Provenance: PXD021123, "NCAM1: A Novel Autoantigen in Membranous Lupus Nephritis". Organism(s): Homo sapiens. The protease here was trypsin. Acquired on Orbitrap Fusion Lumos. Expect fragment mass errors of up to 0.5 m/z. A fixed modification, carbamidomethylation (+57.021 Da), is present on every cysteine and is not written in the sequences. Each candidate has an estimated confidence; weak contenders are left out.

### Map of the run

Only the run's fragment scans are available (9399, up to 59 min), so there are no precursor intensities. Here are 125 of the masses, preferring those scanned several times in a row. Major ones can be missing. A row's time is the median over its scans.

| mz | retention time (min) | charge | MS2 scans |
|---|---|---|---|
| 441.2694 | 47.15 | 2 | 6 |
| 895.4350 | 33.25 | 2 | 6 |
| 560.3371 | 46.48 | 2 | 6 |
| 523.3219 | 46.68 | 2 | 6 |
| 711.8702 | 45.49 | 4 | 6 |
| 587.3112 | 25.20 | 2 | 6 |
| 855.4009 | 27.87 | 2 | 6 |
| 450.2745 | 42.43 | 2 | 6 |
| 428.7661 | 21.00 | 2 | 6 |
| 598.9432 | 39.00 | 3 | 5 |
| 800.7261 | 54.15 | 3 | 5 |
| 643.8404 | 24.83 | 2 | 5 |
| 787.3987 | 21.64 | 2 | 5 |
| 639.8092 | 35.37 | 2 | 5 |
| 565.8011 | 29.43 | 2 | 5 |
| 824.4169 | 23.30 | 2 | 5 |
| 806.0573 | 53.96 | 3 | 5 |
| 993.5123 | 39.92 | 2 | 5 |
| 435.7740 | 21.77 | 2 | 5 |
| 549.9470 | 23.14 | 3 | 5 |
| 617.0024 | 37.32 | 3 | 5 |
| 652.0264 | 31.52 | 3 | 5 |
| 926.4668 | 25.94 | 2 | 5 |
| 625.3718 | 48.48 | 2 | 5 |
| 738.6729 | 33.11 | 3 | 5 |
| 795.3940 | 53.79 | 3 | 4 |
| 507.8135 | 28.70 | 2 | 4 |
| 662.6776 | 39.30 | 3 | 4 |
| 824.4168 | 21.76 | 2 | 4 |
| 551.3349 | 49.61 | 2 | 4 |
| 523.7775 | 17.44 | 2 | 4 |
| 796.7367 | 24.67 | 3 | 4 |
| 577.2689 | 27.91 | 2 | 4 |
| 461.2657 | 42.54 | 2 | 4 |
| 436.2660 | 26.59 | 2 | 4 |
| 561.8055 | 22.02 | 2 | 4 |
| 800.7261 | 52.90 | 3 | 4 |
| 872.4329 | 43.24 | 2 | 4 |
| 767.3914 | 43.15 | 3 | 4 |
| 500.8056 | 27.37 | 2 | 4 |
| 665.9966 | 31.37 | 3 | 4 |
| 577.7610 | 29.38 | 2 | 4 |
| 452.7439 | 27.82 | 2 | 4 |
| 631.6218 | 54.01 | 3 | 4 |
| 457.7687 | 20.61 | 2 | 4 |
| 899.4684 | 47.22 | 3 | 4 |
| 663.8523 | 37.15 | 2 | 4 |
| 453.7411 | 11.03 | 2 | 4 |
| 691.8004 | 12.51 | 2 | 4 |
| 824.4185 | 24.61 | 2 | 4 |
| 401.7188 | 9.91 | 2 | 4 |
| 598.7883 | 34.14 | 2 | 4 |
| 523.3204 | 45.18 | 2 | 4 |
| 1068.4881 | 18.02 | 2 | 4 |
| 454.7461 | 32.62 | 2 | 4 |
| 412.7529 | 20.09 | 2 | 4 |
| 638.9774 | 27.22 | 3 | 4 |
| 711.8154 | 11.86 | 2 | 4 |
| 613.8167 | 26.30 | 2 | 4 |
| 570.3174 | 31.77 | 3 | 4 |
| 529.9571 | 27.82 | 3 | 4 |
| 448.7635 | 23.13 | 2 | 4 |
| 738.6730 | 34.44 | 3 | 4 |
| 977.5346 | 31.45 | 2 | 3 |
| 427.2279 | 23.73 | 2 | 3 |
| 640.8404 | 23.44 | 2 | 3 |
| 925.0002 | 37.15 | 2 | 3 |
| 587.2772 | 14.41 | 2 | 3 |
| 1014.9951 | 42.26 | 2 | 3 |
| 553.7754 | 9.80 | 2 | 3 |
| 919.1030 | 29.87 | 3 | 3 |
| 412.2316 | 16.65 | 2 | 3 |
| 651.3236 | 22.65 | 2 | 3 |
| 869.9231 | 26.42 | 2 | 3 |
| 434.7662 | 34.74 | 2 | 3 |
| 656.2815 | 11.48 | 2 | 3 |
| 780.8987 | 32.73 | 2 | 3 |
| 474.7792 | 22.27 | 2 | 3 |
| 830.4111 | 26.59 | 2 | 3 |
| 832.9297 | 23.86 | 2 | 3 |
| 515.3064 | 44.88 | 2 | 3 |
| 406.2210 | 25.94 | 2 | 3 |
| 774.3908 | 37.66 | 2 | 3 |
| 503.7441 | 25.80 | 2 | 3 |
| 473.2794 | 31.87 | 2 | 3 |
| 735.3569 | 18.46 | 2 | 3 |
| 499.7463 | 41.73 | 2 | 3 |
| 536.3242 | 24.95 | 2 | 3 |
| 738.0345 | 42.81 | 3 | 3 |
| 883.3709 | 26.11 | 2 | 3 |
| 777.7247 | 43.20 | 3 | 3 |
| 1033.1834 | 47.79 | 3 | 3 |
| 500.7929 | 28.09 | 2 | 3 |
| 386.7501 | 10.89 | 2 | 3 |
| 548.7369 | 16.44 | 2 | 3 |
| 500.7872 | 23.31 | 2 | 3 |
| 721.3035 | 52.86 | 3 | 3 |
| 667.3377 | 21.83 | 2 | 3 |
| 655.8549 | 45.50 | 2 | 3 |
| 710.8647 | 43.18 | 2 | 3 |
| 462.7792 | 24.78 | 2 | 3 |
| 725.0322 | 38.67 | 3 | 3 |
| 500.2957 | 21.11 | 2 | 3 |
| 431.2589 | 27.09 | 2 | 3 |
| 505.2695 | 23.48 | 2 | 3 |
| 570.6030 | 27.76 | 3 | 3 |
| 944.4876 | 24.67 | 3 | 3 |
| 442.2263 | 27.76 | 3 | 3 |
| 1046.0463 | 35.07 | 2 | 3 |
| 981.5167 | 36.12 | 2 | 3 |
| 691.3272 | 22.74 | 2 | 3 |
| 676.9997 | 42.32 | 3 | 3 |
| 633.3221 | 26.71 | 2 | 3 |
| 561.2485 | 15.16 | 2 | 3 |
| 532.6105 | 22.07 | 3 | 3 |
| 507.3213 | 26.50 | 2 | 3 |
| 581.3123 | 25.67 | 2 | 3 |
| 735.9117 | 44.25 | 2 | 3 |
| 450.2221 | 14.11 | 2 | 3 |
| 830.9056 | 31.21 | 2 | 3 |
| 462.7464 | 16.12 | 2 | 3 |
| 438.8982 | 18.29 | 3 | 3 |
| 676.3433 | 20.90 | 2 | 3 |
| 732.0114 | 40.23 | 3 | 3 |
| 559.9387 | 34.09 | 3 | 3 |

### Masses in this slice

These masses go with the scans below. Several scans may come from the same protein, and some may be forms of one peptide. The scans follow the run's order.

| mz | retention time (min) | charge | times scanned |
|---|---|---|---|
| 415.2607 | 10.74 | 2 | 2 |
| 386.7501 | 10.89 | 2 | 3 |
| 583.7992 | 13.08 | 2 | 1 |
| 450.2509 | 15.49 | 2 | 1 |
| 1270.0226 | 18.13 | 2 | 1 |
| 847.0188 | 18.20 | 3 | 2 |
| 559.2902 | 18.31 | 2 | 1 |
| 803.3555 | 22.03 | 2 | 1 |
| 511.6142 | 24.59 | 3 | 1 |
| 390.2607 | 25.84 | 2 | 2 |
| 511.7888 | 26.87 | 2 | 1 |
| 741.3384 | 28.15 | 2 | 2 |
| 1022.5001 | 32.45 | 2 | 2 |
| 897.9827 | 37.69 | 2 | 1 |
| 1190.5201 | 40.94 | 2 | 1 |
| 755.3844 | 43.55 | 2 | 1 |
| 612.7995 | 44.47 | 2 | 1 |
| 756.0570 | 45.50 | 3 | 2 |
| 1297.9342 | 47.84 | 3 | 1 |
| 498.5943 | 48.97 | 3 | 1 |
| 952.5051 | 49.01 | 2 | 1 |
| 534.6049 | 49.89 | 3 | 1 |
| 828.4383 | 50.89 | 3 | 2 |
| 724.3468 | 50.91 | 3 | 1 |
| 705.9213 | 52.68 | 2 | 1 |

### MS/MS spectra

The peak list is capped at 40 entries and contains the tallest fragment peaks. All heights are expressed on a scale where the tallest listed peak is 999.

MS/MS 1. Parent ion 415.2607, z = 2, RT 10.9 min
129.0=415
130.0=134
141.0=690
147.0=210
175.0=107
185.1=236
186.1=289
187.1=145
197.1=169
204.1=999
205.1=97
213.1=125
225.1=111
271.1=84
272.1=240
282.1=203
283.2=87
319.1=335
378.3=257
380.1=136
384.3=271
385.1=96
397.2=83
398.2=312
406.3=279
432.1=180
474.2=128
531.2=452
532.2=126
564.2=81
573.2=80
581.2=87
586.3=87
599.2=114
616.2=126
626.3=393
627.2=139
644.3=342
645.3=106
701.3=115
Peak annotations:
- 204.1: y2
- 531.2: y5
- 129.0: y1-18
- 626.3: b6
- 644.3: y6
- 398.2: b4
- 186.1: b2
- 406.3: prec-18^2
- 147.0: y1
- 282.1: b3-17
- 432.1: y4
- 627.2: b6 M+1
- 380.1: b4-18
- 532.2: y5 M+1
- 645.3: y6 M+1
- 271.1: a3
Top candidate: GKLVEVGK, probability 0.99
Protein: Putative serine protease 46 (PRSS46P, E5RG02)

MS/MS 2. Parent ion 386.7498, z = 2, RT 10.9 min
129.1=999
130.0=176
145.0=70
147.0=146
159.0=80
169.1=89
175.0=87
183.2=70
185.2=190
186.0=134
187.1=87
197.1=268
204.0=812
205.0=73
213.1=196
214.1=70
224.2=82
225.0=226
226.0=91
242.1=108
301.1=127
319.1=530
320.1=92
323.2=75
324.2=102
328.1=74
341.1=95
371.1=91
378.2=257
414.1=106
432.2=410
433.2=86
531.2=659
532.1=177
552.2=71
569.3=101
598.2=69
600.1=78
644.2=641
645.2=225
Against scan 1, the neutral mass is about 57.02 Da lighter. The peaks in common include that scan's y1, y2, y4, y5 and y6. Shifted by that mass: that scan's b4 to 341.1 (b3 here), b6 to 569.3 (b5 here).
Peak annotations:
- 129.1: y1-18
- 204.0: y2
- 531.2: y5
- 644.2: y6
- 432.2: y4
- 225.0: b2-17
- 645.2: y6 M+1
- 532.1: y5 M+1
- 147.0: y1
- 242.1: b2
- 414.1: y4-18
- 324.2: b3-17
- 569.3: b5
- 341.1: b3
- 433.2: y4 M+1
- 224.2: b2-18
- 323.2: b3-18
- 552.2: b5-17
Top candidate: KLVEVGK, probability 0.75 or KLVPSTK, probability 0.20
Different peptides fit this precursor.
Protein: Putative serine protease 46 (PRSS46P, E5RG02), if the peptide is right

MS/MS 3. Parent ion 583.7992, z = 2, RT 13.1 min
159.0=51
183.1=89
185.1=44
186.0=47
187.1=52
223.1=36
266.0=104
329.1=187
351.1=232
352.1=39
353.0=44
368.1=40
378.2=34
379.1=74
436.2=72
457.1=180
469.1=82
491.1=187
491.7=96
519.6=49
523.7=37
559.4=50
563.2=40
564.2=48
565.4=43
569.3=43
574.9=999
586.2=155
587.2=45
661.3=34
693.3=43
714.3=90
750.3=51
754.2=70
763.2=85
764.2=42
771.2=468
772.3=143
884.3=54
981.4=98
Peak annotations: nothing assigned
Top candidate: none found

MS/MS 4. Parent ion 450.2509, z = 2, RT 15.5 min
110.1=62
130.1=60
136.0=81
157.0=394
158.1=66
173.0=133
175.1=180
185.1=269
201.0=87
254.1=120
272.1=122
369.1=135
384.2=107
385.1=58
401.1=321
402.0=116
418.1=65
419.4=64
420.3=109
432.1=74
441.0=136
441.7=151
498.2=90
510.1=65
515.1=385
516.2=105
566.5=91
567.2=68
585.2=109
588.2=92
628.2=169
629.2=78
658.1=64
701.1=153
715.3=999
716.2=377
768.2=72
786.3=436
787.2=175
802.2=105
Peak annotations:
- 715.3: y6
- 786.3: y7
- 157.0: a2
- 515.1: y4
- 716.2: y6 M+1
- 401.1: y3
- 185.1: b2
- 175.1: y1
- 787.2: y7 M+1
- 628.2: y5
- 441.0: prec-18^2
- 272.1: b3
- 254.1: b3-18
- 402.0: y3 M+1
- 516.2: y4 M+1
- 498.2: y4-17
- 629.2: y5 M+1
- 768.2: y7-18
Top candidate: LASLNPER, probability 0.99
Protein: Collagen alpha-3(IV) chain (COL4A3, Q01955)

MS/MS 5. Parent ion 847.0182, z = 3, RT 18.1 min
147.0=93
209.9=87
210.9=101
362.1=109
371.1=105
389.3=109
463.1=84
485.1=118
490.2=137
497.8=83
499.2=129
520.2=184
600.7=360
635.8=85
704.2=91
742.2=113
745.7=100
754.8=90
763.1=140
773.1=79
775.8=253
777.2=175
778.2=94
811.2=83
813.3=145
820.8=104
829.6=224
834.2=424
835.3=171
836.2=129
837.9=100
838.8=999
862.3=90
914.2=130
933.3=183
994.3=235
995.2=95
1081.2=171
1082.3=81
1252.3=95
Peak annotations:
- 834.2: y8
- 600.7: b11^2
- 994.3: y9
- 520.2: y5
- 777.2: y7
- 835.3: y8 M+1
- 1081.2: y10
- 813.3: b7 or y16^2
- 763.1: y15^2
- 914.2: b8
- 485.1: b4
- 742.2: b6
- 362.1: y3
- 389.3: y7^2
- 371.1: b3
- 210.9: b2
- 995.2: y9 M+1
- 1252.3: y12
- 778.2: y7 M+1
- 147.0: y1
- 463.1: y4
- 497.8: y9^2
- 1082.3: y10 M+1
- 773.1: b15^2
Top candidate: LPCNPCATTNASGNSCGPCGTSQK, probability 0.99
Protein: Keratin, type I cuticular Ha4 (KRT34, O76011) (or a close relative), a common contaminant

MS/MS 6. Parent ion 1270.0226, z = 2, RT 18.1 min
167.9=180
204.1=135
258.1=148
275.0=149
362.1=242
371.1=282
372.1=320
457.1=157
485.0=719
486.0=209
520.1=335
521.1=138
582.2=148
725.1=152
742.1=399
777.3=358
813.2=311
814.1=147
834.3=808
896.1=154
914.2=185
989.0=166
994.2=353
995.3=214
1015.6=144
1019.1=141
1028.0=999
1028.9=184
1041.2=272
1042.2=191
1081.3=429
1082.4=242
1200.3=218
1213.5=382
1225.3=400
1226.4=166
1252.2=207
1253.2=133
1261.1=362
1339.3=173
The same neutral mass as scan 5, in a different charge state and at about the same time. The peaks in common include that scan's b8, y3, y5, y7, y8, y9, y10 and y12.
Peak annotations:
- 1028.0: y20^2
- 834.3: y8
- 485.0: b4
- 1081.3: y10
- 742.1: b6
- 1213.5: y23^2
- 1261.1: prec-18^2
- 777.3: y7
- 994.2: y9
- 520.1: y5
- 813.2: b7
- 371.1: b3
- 362.1: y3
- 1082.4: y10 M+1
- 1200.3: b11
- 995.3: y9 M+1
- 486.0: b4 M+1
- 1252.2: y12
- 914.2: b8
- 1339.3: y13
- 457.1: a4
- 896.1: b8-18
- 725.1: b6-17
- 275.0: y2
- 258.1: y2-17
- 582.2: b5
- 814.1: b7 M+1
- 521.1: y5 M+1
- 1253.2: y12 M+1
Top candidate: LPCNPCATTNASGNSCGPCGTSQK, probability 0.99
Protein: Keratin, type I cuticular Ha4 (KRT34, O76011) (or a close relative), a common contaminant

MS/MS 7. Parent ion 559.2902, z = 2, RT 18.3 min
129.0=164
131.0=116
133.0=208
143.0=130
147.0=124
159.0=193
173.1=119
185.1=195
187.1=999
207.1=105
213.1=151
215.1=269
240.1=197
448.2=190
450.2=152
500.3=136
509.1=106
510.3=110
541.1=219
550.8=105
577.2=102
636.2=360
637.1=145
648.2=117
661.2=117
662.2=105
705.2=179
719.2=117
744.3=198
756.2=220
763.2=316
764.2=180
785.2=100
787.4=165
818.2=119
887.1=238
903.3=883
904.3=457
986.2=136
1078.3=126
Peak annotations:
- 541.1: y5
- 185.1: b2
- 648.2: b7
- 719.2: b8
- 577.2: b6
Top candidate: LAYSAAAAHSR, probability 0.55 or TILADNDEVK, probability 0.15
Different peptides fit this precursor.
Protein: Doublesex- and mab-3-related transcription factor A2 (DMRTA2, Q96SC8), if the peptide is right

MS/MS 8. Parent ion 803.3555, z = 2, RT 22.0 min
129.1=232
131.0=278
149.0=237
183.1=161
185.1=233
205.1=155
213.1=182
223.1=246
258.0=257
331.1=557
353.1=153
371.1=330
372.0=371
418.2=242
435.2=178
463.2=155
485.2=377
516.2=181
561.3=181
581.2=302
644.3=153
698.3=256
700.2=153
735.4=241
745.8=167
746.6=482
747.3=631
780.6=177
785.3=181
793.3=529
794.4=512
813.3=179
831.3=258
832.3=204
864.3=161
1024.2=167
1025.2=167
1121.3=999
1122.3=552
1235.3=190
Peak annotations:
- 1121.3: y10
- 747.3: y13^2
- 331.1: y3
- 1122.3: y10 M+1
- 793.3: y7
- 485.2: b4
- 371.1: b3
- 581.2: y5
- 698.3: y12^2
- 418.2: y4
- 129.1: y1-18
- 1235.3: y11
- 785.3: a7
- 561.3: y10^2
- 813.3: b7
- 1024.2: y9
- 183.1: a2
- 864.3: y8
- 353.1: b3-18
Top candidate: LPCNPCAPDYSPSK, probability 0.99
Protein: Keratin, type I cuticular Ha5 (KRT35, Q92764) (or a close relative), a common contaminant

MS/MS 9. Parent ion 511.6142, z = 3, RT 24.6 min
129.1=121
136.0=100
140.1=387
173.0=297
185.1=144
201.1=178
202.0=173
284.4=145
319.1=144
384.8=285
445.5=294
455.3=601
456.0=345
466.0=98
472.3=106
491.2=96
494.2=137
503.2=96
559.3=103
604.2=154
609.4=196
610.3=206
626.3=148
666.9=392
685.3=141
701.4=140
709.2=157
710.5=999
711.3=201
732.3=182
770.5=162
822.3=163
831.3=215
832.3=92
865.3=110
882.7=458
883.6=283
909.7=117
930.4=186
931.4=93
Peak annotations:
- 710.5: y13^2
- 666.9: y12^2
- 173.0: a2
- 831.3: y7
- 609.4: y11^2
- 930.4: y8
- 732.3: y6
- 201.1: b2
- 604.2: y5
- 701.4: y13-18^2
- 466.0: y8^2
- 491.2: y4
- 931.4: y8 M+1
- 832.3: y7 M+1
Top candidate: ISDTSVVVKLDNSR, probability 0.99
Protein: Keratin, type II cuticular Hb6 (KRT86, O43790) (or a close relative), a common contaminant

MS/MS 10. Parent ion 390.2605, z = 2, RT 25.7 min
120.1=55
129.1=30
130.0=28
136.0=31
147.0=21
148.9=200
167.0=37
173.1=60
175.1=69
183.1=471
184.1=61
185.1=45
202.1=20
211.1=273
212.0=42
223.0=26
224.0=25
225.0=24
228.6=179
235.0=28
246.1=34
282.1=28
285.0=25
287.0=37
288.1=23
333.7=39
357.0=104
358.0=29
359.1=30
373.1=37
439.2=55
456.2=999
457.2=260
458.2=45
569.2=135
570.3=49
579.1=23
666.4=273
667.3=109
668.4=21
Peak annotations:
- 456.2: y4
- 183.1: a2
- 211.1: b2
- 666.4: y6
- 457.2: y4 M+1
- 228.6: y4^2
- 569.2: y5
- 667.3: y6 M+1
- 175.1: y1
- 439.2: y4-17
- 570.3: y5 M+1
- 333.7: y6^2
- 246.1: y2
- 359.1: y3
Top candidate: IPIPIAR, probability 0.35 or LPIPLAR, probability 0.30 or LPLPLAR, probability 0.30
These differ only by I and L, which have the same mass.
Protein: Cytochrome P450 4A11 (CYP4A11, Q02928) (or a close relative)

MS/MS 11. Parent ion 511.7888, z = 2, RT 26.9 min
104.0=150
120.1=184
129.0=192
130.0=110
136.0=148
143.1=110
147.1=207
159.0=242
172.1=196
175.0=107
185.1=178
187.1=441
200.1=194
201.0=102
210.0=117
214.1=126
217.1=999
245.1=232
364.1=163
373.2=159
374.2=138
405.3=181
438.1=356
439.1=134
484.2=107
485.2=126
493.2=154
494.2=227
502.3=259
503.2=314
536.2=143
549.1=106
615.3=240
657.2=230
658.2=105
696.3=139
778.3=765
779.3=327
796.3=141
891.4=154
Peak annotations:
- 217.1: a2
- 778.3: y6
- 779.3: y6 M+1
- 502.3: y4
- 615.3: y5
- 245.1: b2
- 147.1: y1
- 129.0: y1-18
- 891.4: y7
- 136.0: imm. Y
- 374.2: y3
- 485.2: y4-17
Top candidate: MIYLQVQK, probability 0.99
Protein: Solute carrier family 22 member 2 (SLC22A2, O15244)

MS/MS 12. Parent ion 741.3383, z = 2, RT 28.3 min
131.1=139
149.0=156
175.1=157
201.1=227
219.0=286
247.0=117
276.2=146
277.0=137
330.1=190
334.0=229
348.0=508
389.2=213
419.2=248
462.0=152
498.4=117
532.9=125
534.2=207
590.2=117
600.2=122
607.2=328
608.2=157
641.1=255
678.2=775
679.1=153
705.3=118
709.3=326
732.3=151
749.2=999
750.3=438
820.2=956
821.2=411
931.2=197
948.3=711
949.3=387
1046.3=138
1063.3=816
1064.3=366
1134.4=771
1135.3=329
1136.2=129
Peak annotations:
- 749.2: y6
- 820.2: y7 or b8
- 1063.3: y9
- 1134.4: y10
- 948.3: y8
- 348.0: b3
- 750.3: y6 M+1
- 949.3: y8 M+1
- 1064.3: y9 M+1
- 1135.3: y10 M+1
- 641.1: y11^2
- 419.2: b4
- 201.1: b2
- 389.2: y3
- 534.2: b5
- 330.1: b3-18
- 175.1: y1
- 276.2: y2
Top candidate: AEM(+15.99)ADQASAW(+15.99)LTR, probability 0.70
Protein: Complement C4-A (C4A, P0C0L4), if the peptide is right

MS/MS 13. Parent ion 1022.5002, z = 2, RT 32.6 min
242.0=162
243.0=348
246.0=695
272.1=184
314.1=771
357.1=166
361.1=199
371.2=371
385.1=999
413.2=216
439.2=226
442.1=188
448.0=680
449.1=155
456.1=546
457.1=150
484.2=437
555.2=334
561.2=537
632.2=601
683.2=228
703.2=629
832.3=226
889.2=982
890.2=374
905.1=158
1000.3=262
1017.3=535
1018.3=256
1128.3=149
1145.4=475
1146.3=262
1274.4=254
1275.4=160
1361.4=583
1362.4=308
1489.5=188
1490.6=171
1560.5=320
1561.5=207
Peak annotations:
- 385.1: b4
- 889.2: y9
- 314.1: b3
- 246.0: y2
- 448.0: y4
- 703.2: y7
- 632.2: y6
- 1361.4: y13
- 456.1: a5
- 561.2: y5
- 1017.3: y10
- 1145.4: y11
- 484.2: b5
- 890.2: y9 M+1
- 243.0: b2
- 555.2: b6
- 1560.5: y15
- 1362.4: y13 M+1
- 1146.3: y11 M+1
- 1000.3: y10-17
- 1018.3: y10 M+1
- 1274.4: y12
- 683.2: b7
- 832.3: y8
- 1561.5: y15 M+1
- 361.1: y3
- 1489.5: y14
- 1490.6: y14 M+1
- 357.1: a4
- 1275.4: y12 M+1
- 449.1: y4 M+1
- 1128.3: y11-17
Top candidate: LEAAVAQSEQQGEAALSDAR, probability 0.99
Protein: Keratin, type II cuticular Hb6 (KRT86, O43790) (or a close relative), a common contaminant

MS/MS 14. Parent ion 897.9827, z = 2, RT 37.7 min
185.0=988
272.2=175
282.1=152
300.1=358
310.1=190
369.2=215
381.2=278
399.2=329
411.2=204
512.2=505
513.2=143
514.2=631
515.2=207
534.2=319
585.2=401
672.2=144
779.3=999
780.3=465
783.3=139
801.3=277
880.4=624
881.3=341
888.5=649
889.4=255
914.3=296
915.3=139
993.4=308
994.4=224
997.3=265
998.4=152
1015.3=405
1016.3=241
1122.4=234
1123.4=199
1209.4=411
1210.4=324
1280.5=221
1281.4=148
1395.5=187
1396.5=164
Peak annotations:
- 888.5: prec-18^2
- 585.2: y6
- 399.2: b3
- 914.3: y9
- 381.2: b3-18
- 801.3: y8
- 1395.5: b12
- 272.2: y2
- 672.2: y7
- 783.3: y8-18
- 915.3: y9 M+1
Top candidate: ELRTQRPLESGQAGPR, probability 0.90
Protein: TRIO and F-actin-binding protein (TRIOBP, Q9H2D6)

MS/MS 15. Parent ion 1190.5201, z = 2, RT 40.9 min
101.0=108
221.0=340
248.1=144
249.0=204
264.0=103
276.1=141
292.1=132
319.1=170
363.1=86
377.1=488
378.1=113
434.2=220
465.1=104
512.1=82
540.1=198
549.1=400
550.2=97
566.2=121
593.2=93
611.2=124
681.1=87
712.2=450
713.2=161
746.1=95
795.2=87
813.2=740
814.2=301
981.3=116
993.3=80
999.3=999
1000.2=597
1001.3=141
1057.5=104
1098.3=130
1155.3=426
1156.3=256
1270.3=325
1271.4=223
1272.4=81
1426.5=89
Peak annotations:
- 221.0: b2
- 248.1: y2
- 292.1: b3
- 1057.5: b10
- 264.0: a3
- 593.2: y5 or b6
- 363.1: b4 or y3
Top candidate: YGAAMVVM(+15.99)AFDEEGQATETDTK, probability 0.65 or YGAAM(+15.99)VVMAFDEEGQATETDTK, probability 0.25
Localization is not certain.
Protein: Methionine synthase (MTR, Q99707)

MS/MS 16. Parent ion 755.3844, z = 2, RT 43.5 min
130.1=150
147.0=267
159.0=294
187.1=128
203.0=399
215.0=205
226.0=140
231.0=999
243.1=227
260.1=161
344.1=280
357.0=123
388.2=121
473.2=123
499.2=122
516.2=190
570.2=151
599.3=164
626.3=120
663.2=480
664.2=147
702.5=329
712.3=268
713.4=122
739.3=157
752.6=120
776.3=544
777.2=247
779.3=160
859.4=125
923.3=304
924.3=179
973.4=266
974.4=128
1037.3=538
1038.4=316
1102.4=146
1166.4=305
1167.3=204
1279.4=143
Peak annotations:
- 231.0: b2
- 776.3: y6
- 1037.3: y8
- 663.2: y5
- 203.0: a2
- 1038.4: y8 M+1
- 1166.4: y9
- 923.3: y7
- 344.1: b3
- 147.0: y1
- 777.2: y6 M+1
- 243.1: y2-17
- 1167.3: y9 M+1
- 516.2: y4
- 924.3: y7 M+1
- 260.1: y2
- 570.2: b5-17
- 664.2: y5 M+1
- 1279.4: y10
- 473.2: b4
- 499.2: y4-17
- 388.2: y3
Top candidate: TELENFIM(+15.99)QQIK, probability 0.99
Protein: UDP-glucuronosyltransferase 2B7 (UGT2B7, P16662)

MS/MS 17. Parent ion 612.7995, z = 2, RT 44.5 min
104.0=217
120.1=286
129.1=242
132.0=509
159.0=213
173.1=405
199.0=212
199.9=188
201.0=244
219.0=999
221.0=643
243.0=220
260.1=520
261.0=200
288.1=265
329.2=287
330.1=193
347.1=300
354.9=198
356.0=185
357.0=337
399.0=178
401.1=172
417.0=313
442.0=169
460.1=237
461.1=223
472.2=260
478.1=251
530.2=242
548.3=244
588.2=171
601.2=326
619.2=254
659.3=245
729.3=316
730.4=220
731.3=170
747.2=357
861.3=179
Peak annotations:
- 219.0: y2
- 132.0: y1
- 747.2: b7
- 601.2: b6-18
- 729.3: b7-18
- 417.0: b4-18
- 347.1: y3
- 329.2: y3-18
- 288.1: b3-18
- 619.2: b6
- 478.1: y4
- 548.3: b5
- 201.0: y2-18
- 530.2: b5-18
- 460.1: y4-18
- 104.0: imm. M
- 861.3: b8-17
- 588.2: y5-18
Top candidate: FGTELAQMQSL, probability 0.99
Protein: Keratin, type I cuticular Ha8 (KRT38, O76015) (or a close relative), a common contaminant

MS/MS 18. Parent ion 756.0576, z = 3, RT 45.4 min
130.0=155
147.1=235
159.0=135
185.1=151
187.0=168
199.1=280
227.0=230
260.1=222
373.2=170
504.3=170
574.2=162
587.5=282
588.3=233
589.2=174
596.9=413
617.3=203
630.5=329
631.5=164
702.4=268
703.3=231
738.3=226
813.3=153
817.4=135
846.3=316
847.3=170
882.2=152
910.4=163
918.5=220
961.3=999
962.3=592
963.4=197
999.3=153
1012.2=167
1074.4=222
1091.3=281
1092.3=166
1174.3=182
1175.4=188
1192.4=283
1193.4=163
Peak annotations:
- 961.3: y8
- 962.3: y8 M+1
- 596.9: b11^2
- 630.5: y11^2
- 1192.4: b11
- 702.4: b6
- 147.1: y1
- 227.0: b2-18
- 738.3: b14^2
- 1074.4: y9
- 1174.3: b11-18
- 504.3: y4-18 or b9^2
- 1193.4: b11 M+1
- 130.0: y1-17
Top candidate: EDVNLMMSSGQILGIRFLDK, probability 0.90
Protein: Zinc finger and BTB domain-containing protein 14 (ZBTB14, O43829)

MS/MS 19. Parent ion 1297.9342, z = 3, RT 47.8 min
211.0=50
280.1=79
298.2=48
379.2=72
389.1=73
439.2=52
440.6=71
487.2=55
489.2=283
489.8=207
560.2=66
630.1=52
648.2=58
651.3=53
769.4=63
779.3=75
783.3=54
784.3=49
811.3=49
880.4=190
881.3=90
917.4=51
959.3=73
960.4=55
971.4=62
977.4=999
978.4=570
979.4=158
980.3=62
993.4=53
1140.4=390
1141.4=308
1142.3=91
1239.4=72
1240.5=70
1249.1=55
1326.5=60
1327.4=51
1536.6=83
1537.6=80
Peak annotations:
- 977.4: y9
- 978.4: y9 M+1
- 1140.4: y10
- 1141.4: y10 M+1
- 489.2: y9^2
- 880.4: y8
- 881.3: y8 M+1
- 1536.6: y14
- 1537.6: y14 M+1
- 389.1: b3
- 1239.4: y11
- 440.6: y8^2
- 1240.5: y11 M+1
- 971.4: b8
- 648.2: b6
- 783.3: y7
- 439.2: y3
- 630.1: b6-18
- 811.3: b7
Top candidate: CVESTAYCGPPPSINNGDTTSFPLSVYPPGSTVTYR, probability 0.90
Protein: Complement factor H-related protein 5 (CFHR5, Q9BXR6)

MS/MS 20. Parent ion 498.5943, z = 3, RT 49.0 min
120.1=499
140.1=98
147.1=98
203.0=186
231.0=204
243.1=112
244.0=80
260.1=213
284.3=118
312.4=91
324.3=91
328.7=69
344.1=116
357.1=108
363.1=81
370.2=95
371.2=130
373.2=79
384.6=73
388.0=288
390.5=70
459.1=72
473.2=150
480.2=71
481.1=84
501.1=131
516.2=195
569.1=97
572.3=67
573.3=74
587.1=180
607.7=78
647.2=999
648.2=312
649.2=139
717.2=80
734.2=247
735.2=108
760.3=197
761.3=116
Relative to scan 16, the neutral mass is about 15.99 Da lighter. Shared peaks include that scan's b2, b3, b4, y1, y2, y3 and y4. Shifted by that mass: that scan's y5 to 647.2, y6 to 760.3.
Peak annotations:
- 647.2: y5
- 120.1: imm. F
- 648.2: y5 M+1
- 388.0: y3
- 734.2: b6
- 260.1: y2
- 231.0: b2
- 760.3: y6
- 516.2: y4
- 203.0: a2
- 587.1: b5
- 473.2: b4
- 344.1: b3
- 761.3: y6 M+1
- 735.2: b6 M+1
- 147.1: y1
- 569.1: b5-18
- 370.2: y3-18
- 324.3: y5^2
- 717.2: b6-17
Top candidate: TELENFIMQQIK, probability 0.99
Protein: UDP-glucuronosyltransferase 2B7 (UGT2B7, P16662)

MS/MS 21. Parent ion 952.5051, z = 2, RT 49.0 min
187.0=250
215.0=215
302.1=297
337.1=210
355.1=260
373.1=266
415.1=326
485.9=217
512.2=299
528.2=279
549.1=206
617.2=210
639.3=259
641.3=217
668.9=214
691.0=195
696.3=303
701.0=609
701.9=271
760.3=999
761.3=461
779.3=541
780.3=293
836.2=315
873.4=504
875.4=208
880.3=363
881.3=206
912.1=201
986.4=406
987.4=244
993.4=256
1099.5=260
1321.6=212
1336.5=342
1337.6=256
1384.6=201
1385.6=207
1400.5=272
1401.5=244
Peak annotations:
- 760.3: y6
- 701.0: y12^2
- 873.4: y7
- 761.3: y6 M+1
- 986.4: y8
- 415.1: b4-18
- 1400.5: y12
- 1099.5: y9
- 187.0: a2
- 987.4: y8 M+1
- 1401.5: y12 M+1
- 215.0: b2
Top candidate: ITMSAPGM(+15.99)ILLPVIM(+15.99)ER, probability 0.90
Protein: Sideroflexin-2 (SFXN2, Q96NB2)

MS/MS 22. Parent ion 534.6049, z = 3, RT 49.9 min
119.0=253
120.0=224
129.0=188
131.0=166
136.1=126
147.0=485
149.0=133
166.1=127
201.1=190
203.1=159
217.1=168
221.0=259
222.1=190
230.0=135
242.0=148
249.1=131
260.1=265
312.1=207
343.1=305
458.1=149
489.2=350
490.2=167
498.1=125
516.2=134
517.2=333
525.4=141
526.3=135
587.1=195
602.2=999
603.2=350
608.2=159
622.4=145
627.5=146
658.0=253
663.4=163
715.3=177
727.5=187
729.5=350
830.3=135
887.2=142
Peak annotations:
- 602.2: y5
- 147.0: y1
- 603.2: y5 M+1
- 489.2: y4
- 260.1: y2
- 312.1: b3-18
- 587.1: b5
- 129.0: y1-18
- 715.3: y6
- 217.1: b2
- 458.1: b4
- 242.0: y2-18
- 887.2: b8
- 830.3: y7
Top candidate: DTLQEANDILNN(+0.98)LK, probability 0.55 or DTLQEANDILN(+0.98)NLK, probability 0.40
Localization is not certain.
Protein: Laminin subunit gamma-1 (LAMC1, P11047)

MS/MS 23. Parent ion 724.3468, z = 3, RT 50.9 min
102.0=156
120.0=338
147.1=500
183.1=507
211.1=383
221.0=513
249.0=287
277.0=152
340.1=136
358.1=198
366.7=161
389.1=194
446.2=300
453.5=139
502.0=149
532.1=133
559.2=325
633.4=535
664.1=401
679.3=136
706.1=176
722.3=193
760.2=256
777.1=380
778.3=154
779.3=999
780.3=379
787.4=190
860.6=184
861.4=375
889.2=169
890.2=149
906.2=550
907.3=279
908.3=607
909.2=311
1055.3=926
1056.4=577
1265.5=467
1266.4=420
Peak annotations:
- 779.3: y7
- 1055.3: y9
- 908.3: y8
- 1056.4: y9 M+1
- 906.2: b7
- 633.4: y11^2
- 1265.5: y11
- 1266.4: y11 M+1
- 664.1: b5
- 777.1: b6
- 780.3: y7 M+1
- 120.0: imm. F
- 559.2: y5
- 909.2: y8 M+1
- 446.2: y4
- 907.3: b7 M+1
- 760.2: b6-17
- 389.1: b6^2
- 722.3: y6
- 889.2: b7-17
- 778.3: b6 M+1
- 453.5: b7^2
Top candidate: CCQTNIEPIFEGYISALR, probability 0.99
Protein: Keratin, type II cuticular Hb2 (KRT82, Q9NSB4) (or a close relative), a common contaminant

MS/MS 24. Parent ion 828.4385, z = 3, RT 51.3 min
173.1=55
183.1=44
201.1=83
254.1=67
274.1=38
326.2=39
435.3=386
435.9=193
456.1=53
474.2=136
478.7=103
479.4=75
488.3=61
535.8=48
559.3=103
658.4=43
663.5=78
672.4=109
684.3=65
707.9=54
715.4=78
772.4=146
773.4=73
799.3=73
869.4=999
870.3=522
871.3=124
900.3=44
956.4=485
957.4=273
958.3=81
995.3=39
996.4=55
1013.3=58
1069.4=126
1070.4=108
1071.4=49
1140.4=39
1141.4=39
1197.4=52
Peak annotations:
- 869.4: y9
- 870.3: y9 M+1
- 956.4: y10
- 435.3: y9^2
- 957.4: y10 M+1
- 772.4: y8
- 474.2: b5
- 1069.4: y11
- 672.4: b14^2
- 559.3: y5
- 478.7: y10^2
- 201.1: b2
- 715.4: y7
- 799.3: b8
- 773.4: y8 M+1
- 254.1: b3-18
- 684.3: b7
- 488.3: y4
- 1013.3: b10
- 173.1: a2
- 456.1: b5-18
- 183.1: b2-18
- 900.3: b9
- 658.4: y6
Top candidate: VTASDPLDTLGSEGALSPGGVASLLR, probability 0.99
Protein: Complement C4-A (C4A, P0C0L4) (or a close relative)

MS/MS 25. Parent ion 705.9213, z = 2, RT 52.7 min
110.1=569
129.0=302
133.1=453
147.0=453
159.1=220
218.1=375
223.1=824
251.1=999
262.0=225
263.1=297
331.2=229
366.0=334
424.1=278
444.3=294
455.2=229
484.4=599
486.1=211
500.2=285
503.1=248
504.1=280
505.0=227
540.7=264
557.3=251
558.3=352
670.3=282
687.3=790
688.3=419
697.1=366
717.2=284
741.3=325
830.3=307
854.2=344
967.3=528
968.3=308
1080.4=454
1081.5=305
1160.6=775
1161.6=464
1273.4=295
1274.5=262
Peak annotations:
- 251.1: b2
- 223.1: a2
- 1160.6: y10
- 484.4: b8^2
- 967.3: b8
- 1161.6: y10 M+1
- 1080.4: b9
- 147.0: y1
- 218.1: y2
- 697.1: prec-18^2
- 854.2: b7
- 366.0: b3
- 741.3: b6
- 968.3: b8 M+1
- 1081.5: b9 M+1
- 129.0: y1-18
- 1273.4: y11
- 444.3: y4
- 670.3: y6
- 540.7: b9^2
- 1274.5: y11 M+1
- 557.3: y5
- 331.2: y3
Top candidate: HLDFLDILLLAK, probability 0.99
Protein: Cytochrome P450 4A11 (CYP4A11, Q02928) (or a close relative)

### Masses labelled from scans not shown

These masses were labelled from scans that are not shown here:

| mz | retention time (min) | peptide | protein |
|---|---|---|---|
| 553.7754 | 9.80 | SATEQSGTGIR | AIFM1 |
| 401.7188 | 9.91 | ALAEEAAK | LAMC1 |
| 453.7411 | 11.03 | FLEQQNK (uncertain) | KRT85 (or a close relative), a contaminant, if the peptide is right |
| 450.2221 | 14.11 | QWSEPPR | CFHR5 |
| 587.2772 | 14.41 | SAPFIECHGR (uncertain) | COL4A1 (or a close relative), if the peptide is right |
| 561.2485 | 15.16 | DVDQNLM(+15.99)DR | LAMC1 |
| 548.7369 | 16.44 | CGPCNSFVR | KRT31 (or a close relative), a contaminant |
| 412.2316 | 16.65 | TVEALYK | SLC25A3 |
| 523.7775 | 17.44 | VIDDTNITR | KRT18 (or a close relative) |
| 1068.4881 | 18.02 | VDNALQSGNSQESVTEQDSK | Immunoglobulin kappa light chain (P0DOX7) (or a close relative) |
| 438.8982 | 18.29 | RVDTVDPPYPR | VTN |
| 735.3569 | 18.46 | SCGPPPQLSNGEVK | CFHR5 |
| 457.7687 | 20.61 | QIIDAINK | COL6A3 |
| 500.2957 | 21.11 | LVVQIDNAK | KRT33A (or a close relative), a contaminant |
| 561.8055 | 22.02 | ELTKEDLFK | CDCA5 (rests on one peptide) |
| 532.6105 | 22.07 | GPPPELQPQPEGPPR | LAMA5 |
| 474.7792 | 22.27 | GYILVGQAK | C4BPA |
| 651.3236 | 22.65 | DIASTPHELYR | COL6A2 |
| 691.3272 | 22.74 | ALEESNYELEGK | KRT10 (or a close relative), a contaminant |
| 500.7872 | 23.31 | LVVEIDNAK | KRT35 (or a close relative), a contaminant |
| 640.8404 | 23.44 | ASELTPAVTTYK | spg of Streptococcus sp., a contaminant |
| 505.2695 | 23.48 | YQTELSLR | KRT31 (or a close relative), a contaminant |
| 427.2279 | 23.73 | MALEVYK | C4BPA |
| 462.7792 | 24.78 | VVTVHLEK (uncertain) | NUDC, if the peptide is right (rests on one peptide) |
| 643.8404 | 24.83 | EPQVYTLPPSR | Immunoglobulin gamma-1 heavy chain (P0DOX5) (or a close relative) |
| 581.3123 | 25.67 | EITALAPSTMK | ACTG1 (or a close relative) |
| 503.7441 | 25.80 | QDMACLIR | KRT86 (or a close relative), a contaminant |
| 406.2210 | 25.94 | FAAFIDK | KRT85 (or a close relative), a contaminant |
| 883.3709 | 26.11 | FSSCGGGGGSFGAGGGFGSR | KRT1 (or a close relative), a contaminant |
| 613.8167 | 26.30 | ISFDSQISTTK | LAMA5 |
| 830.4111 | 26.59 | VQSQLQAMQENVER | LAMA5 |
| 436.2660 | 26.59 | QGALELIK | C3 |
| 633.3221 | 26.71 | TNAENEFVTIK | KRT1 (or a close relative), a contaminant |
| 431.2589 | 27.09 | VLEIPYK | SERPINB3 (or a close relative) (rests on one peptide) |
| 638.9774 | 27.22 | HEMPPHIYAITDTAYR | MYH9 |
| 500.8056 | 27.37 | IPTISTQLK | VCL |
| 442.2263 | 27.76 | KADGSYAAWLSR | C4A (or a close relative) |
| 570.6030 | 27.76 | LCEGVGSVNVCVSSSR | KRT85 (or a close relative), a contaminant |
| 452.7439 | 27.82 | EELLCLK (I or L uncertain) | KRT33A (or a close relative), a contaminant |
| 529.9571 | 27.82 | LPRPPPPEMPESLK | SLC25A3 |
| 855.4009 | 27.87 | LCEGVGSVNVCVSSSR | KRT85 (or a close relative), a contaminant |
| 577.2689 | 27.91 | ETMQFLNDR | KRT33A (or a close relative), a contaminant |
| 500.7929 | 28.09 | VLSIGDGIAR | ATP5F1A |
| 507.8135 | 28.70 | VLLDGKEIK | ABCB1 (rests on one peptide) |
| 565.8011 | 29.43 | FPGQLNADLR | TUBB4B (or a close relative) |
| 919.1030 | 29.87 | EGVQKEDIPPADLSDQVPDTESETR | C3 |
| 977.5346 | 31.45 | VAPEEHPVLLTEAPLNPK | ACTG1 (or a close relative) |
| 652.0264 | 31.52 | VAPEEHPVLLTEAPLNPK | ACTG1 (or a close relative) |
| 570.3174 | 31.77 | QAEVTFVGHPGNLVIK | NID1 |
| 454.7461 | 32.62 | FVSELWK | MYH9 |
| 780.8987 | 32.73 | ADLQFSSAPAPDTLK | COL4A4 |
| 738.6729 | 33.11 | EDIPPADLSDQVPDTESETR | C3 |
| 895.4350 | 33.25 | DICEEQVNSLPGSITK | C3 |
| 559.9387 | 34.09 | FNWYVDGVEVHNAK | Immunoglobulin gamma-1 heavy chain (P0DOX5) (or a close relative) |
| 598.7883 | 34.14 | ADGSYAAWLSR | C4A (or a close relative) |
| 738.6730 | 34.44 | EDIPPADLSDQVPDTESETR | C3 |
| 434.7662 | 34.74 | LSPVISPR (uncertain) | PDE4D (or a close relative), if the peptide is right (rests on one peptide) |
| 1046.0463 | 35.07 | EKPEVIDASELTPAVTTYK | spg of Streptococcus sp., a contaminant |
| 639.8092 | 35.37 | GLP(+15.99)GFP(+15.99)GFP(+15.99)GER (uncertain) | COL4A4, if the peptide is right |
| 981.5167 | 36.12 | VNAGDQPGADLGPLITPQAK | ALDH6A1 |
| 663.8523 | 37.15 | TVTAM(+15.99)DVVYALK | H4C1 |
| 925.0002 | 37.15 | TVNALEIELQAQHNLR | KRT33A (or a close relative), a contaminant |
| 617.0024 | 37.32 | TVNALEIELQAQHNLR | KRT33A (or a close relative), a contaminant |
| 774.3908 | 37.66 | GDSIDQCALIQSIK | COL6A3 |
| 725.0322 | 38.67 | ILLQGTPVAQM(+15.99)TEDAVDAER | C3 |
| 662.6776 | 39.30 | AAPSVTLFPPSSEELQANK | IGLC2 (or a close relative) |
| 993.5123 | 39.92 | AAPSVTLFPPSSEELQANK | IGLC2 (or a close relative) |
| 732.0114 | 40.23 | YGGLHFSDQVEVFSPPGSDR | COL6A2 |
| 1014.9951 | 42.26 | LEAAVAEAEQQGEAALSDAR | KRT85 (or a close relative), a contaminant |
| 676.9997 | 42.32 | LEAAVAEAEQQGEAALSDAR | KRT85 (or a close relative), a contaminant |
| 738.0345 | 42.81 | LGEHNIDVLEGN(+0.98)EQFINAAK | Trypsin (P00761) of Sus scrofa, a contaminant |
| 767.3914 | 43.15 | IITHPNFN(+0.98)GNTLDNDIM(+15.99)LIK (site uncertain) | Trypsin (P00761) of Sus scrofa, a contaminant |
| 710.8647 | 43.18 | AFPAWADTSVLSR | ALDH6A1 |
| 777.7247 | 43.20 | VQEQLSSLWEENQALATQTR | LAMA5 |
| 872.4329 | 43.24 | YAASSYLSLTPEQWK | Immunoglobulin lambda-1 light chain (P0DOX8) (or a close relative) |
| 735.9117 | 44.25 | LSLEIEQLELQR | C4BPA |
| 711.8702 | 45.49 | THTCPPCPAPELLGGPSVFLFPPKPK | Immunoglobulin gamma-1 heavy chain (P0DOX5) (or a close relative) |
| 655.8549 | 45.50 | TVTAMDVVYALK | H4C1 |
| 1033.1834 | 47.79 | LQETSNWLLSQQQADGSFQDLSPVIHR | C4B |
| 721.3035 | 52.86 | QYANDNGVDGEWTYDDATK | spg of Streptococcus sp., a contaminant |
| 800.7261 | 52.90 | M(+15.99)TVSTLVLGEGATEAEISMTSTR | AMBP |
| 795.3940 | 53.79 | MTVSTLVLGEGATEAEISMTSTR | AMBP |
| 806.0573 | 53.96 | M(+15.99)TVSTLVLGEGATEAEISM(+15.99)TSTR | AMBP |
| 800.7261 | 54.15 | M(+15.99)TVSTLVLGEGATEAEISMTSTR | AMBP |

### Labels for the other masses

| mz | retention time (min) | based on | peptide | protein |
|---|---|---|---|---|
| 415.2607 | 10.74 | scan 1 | GKLVEVGK | PRSS46P |
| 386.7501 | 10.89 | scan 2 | KLVEVGK (uncertain) | PRSS46P, if the peptide is right |
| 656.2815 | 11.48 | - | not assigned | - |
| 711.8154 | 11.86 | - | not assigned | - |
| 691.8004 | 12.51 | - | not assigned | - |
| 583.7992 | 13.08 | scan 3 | not assigned | - |
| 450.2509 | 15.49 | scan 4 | LASLNPER | COL4A3 |
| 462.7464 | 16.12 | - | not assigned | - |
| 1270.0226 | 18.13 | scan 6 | LPCNPCATTNASGNSCGPCGTSQK | KRT34 (or a close relative), a contaminant |
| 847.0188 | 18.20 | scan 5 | LPCNPCATTNASGNSCGPCGTSQK | KRT34 (or a close relative), a contaminant |
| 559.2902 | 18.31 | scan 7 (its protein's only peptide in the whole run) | LAYSAAAAHSR (uncertain) | DMRTA2, if the peptide is right (rests on one peptide) |
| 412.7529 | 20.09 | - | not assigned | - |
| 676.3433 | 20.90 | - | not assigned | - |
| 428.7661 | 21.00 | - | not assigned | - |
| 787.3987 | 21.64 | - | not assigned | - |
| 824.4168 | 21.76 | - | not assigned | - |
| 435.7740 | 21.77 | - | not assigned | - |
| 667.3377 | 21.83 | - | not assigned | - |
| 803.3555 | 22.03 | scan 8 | LPCNPCAPDYSPSK | KRT35 (or a close relative), a contaminant |
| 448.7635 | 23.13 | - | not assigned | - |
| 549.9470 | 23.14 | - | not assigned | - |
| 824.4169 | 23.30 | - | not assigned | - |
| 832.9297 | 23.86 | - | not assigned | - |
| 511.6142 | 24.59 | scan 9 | ISDTSVVVKLDNSR | KRT86 (or a close relative), a contaminant |
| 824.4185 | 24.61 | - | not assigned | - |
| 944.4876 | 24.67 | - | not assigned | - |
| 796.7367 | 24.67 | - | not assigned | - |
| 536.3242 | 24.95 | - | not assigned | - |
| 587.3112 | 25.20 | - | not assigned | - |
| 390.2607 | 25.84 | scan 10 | IPIPIAR (I or L uncertain) | CYP4A11 (or a close relative) |
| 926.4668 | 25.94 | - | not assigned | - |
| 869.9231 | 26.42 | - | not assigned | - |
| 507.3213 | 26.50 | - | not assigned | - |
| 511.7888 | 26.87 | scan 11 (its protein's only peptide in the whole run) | MIYLQVQK | SLC22A2 (rests on one peptide) |
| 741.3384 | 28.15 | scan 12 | AEM(+15.99)ADQASAW(+15.99)LTR (uncertain) | C4A, if the peptide is right |
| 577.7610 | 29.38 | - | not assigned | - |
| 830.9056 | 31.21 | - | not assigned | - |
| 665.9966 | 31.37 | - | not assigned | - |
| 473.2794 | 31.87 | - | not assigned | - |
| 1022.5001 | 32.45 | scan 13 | LEAAVAQSEQQGEAALSDAR | KRT86 (or a close relative), a contaminant |
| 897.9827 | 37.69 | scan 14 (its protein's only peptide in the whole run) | ELRTQRPLESGQAGPR | TRIOBP (rests on one peptide) |
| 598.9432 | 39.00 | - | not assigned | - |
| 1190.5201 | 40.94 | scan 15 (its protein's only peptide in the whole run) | YGAAMVVM(+15.99)AFDEEGQATETDTK (site uncertain) | MTR (rests on one peptide) |
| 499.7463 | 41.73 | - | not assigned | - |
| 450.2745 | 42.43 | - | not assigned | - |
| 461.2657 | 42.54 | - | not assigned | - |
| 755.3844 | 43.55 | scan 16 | TELENFIM(+15.99)QQIK | UGT2B7 |
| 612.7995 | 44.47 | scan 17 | FGTELAQMQSL | KRT38 (or a close relative), a contaminant |
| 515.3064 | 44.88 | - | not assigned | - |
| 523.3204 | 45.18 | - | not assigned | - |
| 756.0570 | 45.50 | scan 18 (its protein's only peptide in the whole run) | EDVNLMMSSGQILGIRFLDK | ZBTB14 (rests on one peptide) |
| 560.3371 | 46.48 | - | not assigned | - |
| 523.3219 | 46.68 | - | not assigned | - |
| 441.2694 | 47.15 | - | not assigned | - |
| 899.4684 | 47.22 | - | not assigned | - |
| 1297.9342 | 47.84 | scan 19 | CVESTAYCGPPPSINNGDTTSFPLSVYPPGSTVTYR | CFHR5 |
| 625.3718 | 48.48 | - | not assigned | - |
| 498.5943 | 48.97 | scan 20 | TELENFIMQQIK | UGT2B7 |
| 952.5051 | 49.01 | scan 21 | ITMSAPGM(+15.99)ILLPVIM(+15.99)ER | SFXN2 |
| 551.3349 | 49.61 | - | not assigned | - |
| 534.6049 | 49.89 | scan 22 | DTLQEANDILNN(+0.98)LK (site uncertain) | LAMC1 |
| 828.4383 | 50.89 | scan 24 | VTASDPLDTLGSEGALSPGGVASLLR | C4A (or a close relative) |
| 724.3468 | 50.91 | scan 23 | CCQTNIEPIFEGYISALR | KRT82 (or a close relative), a contaminant |
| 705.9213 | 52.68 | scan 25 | HLDFLDILLLAK | CYP4A11 (or a close relative) |
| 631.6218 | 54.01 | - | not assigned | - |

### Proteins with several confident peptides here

- Scans 9 and 13: 2 peptides of Keratin, type II cuticular Hb6 (KRT86, O43790), a common contaminant. These scans cover residues 254-267 and 346-365 of its 486 residues. Each could also come from a close relative.
- Scans 10 and 25: 2 peptides of Cytochrome P450 4A11 (CYP4A11, Q02928). These scans cover residues 288-299 and 487-493 of its 519 residues. Each could also come from a close relative.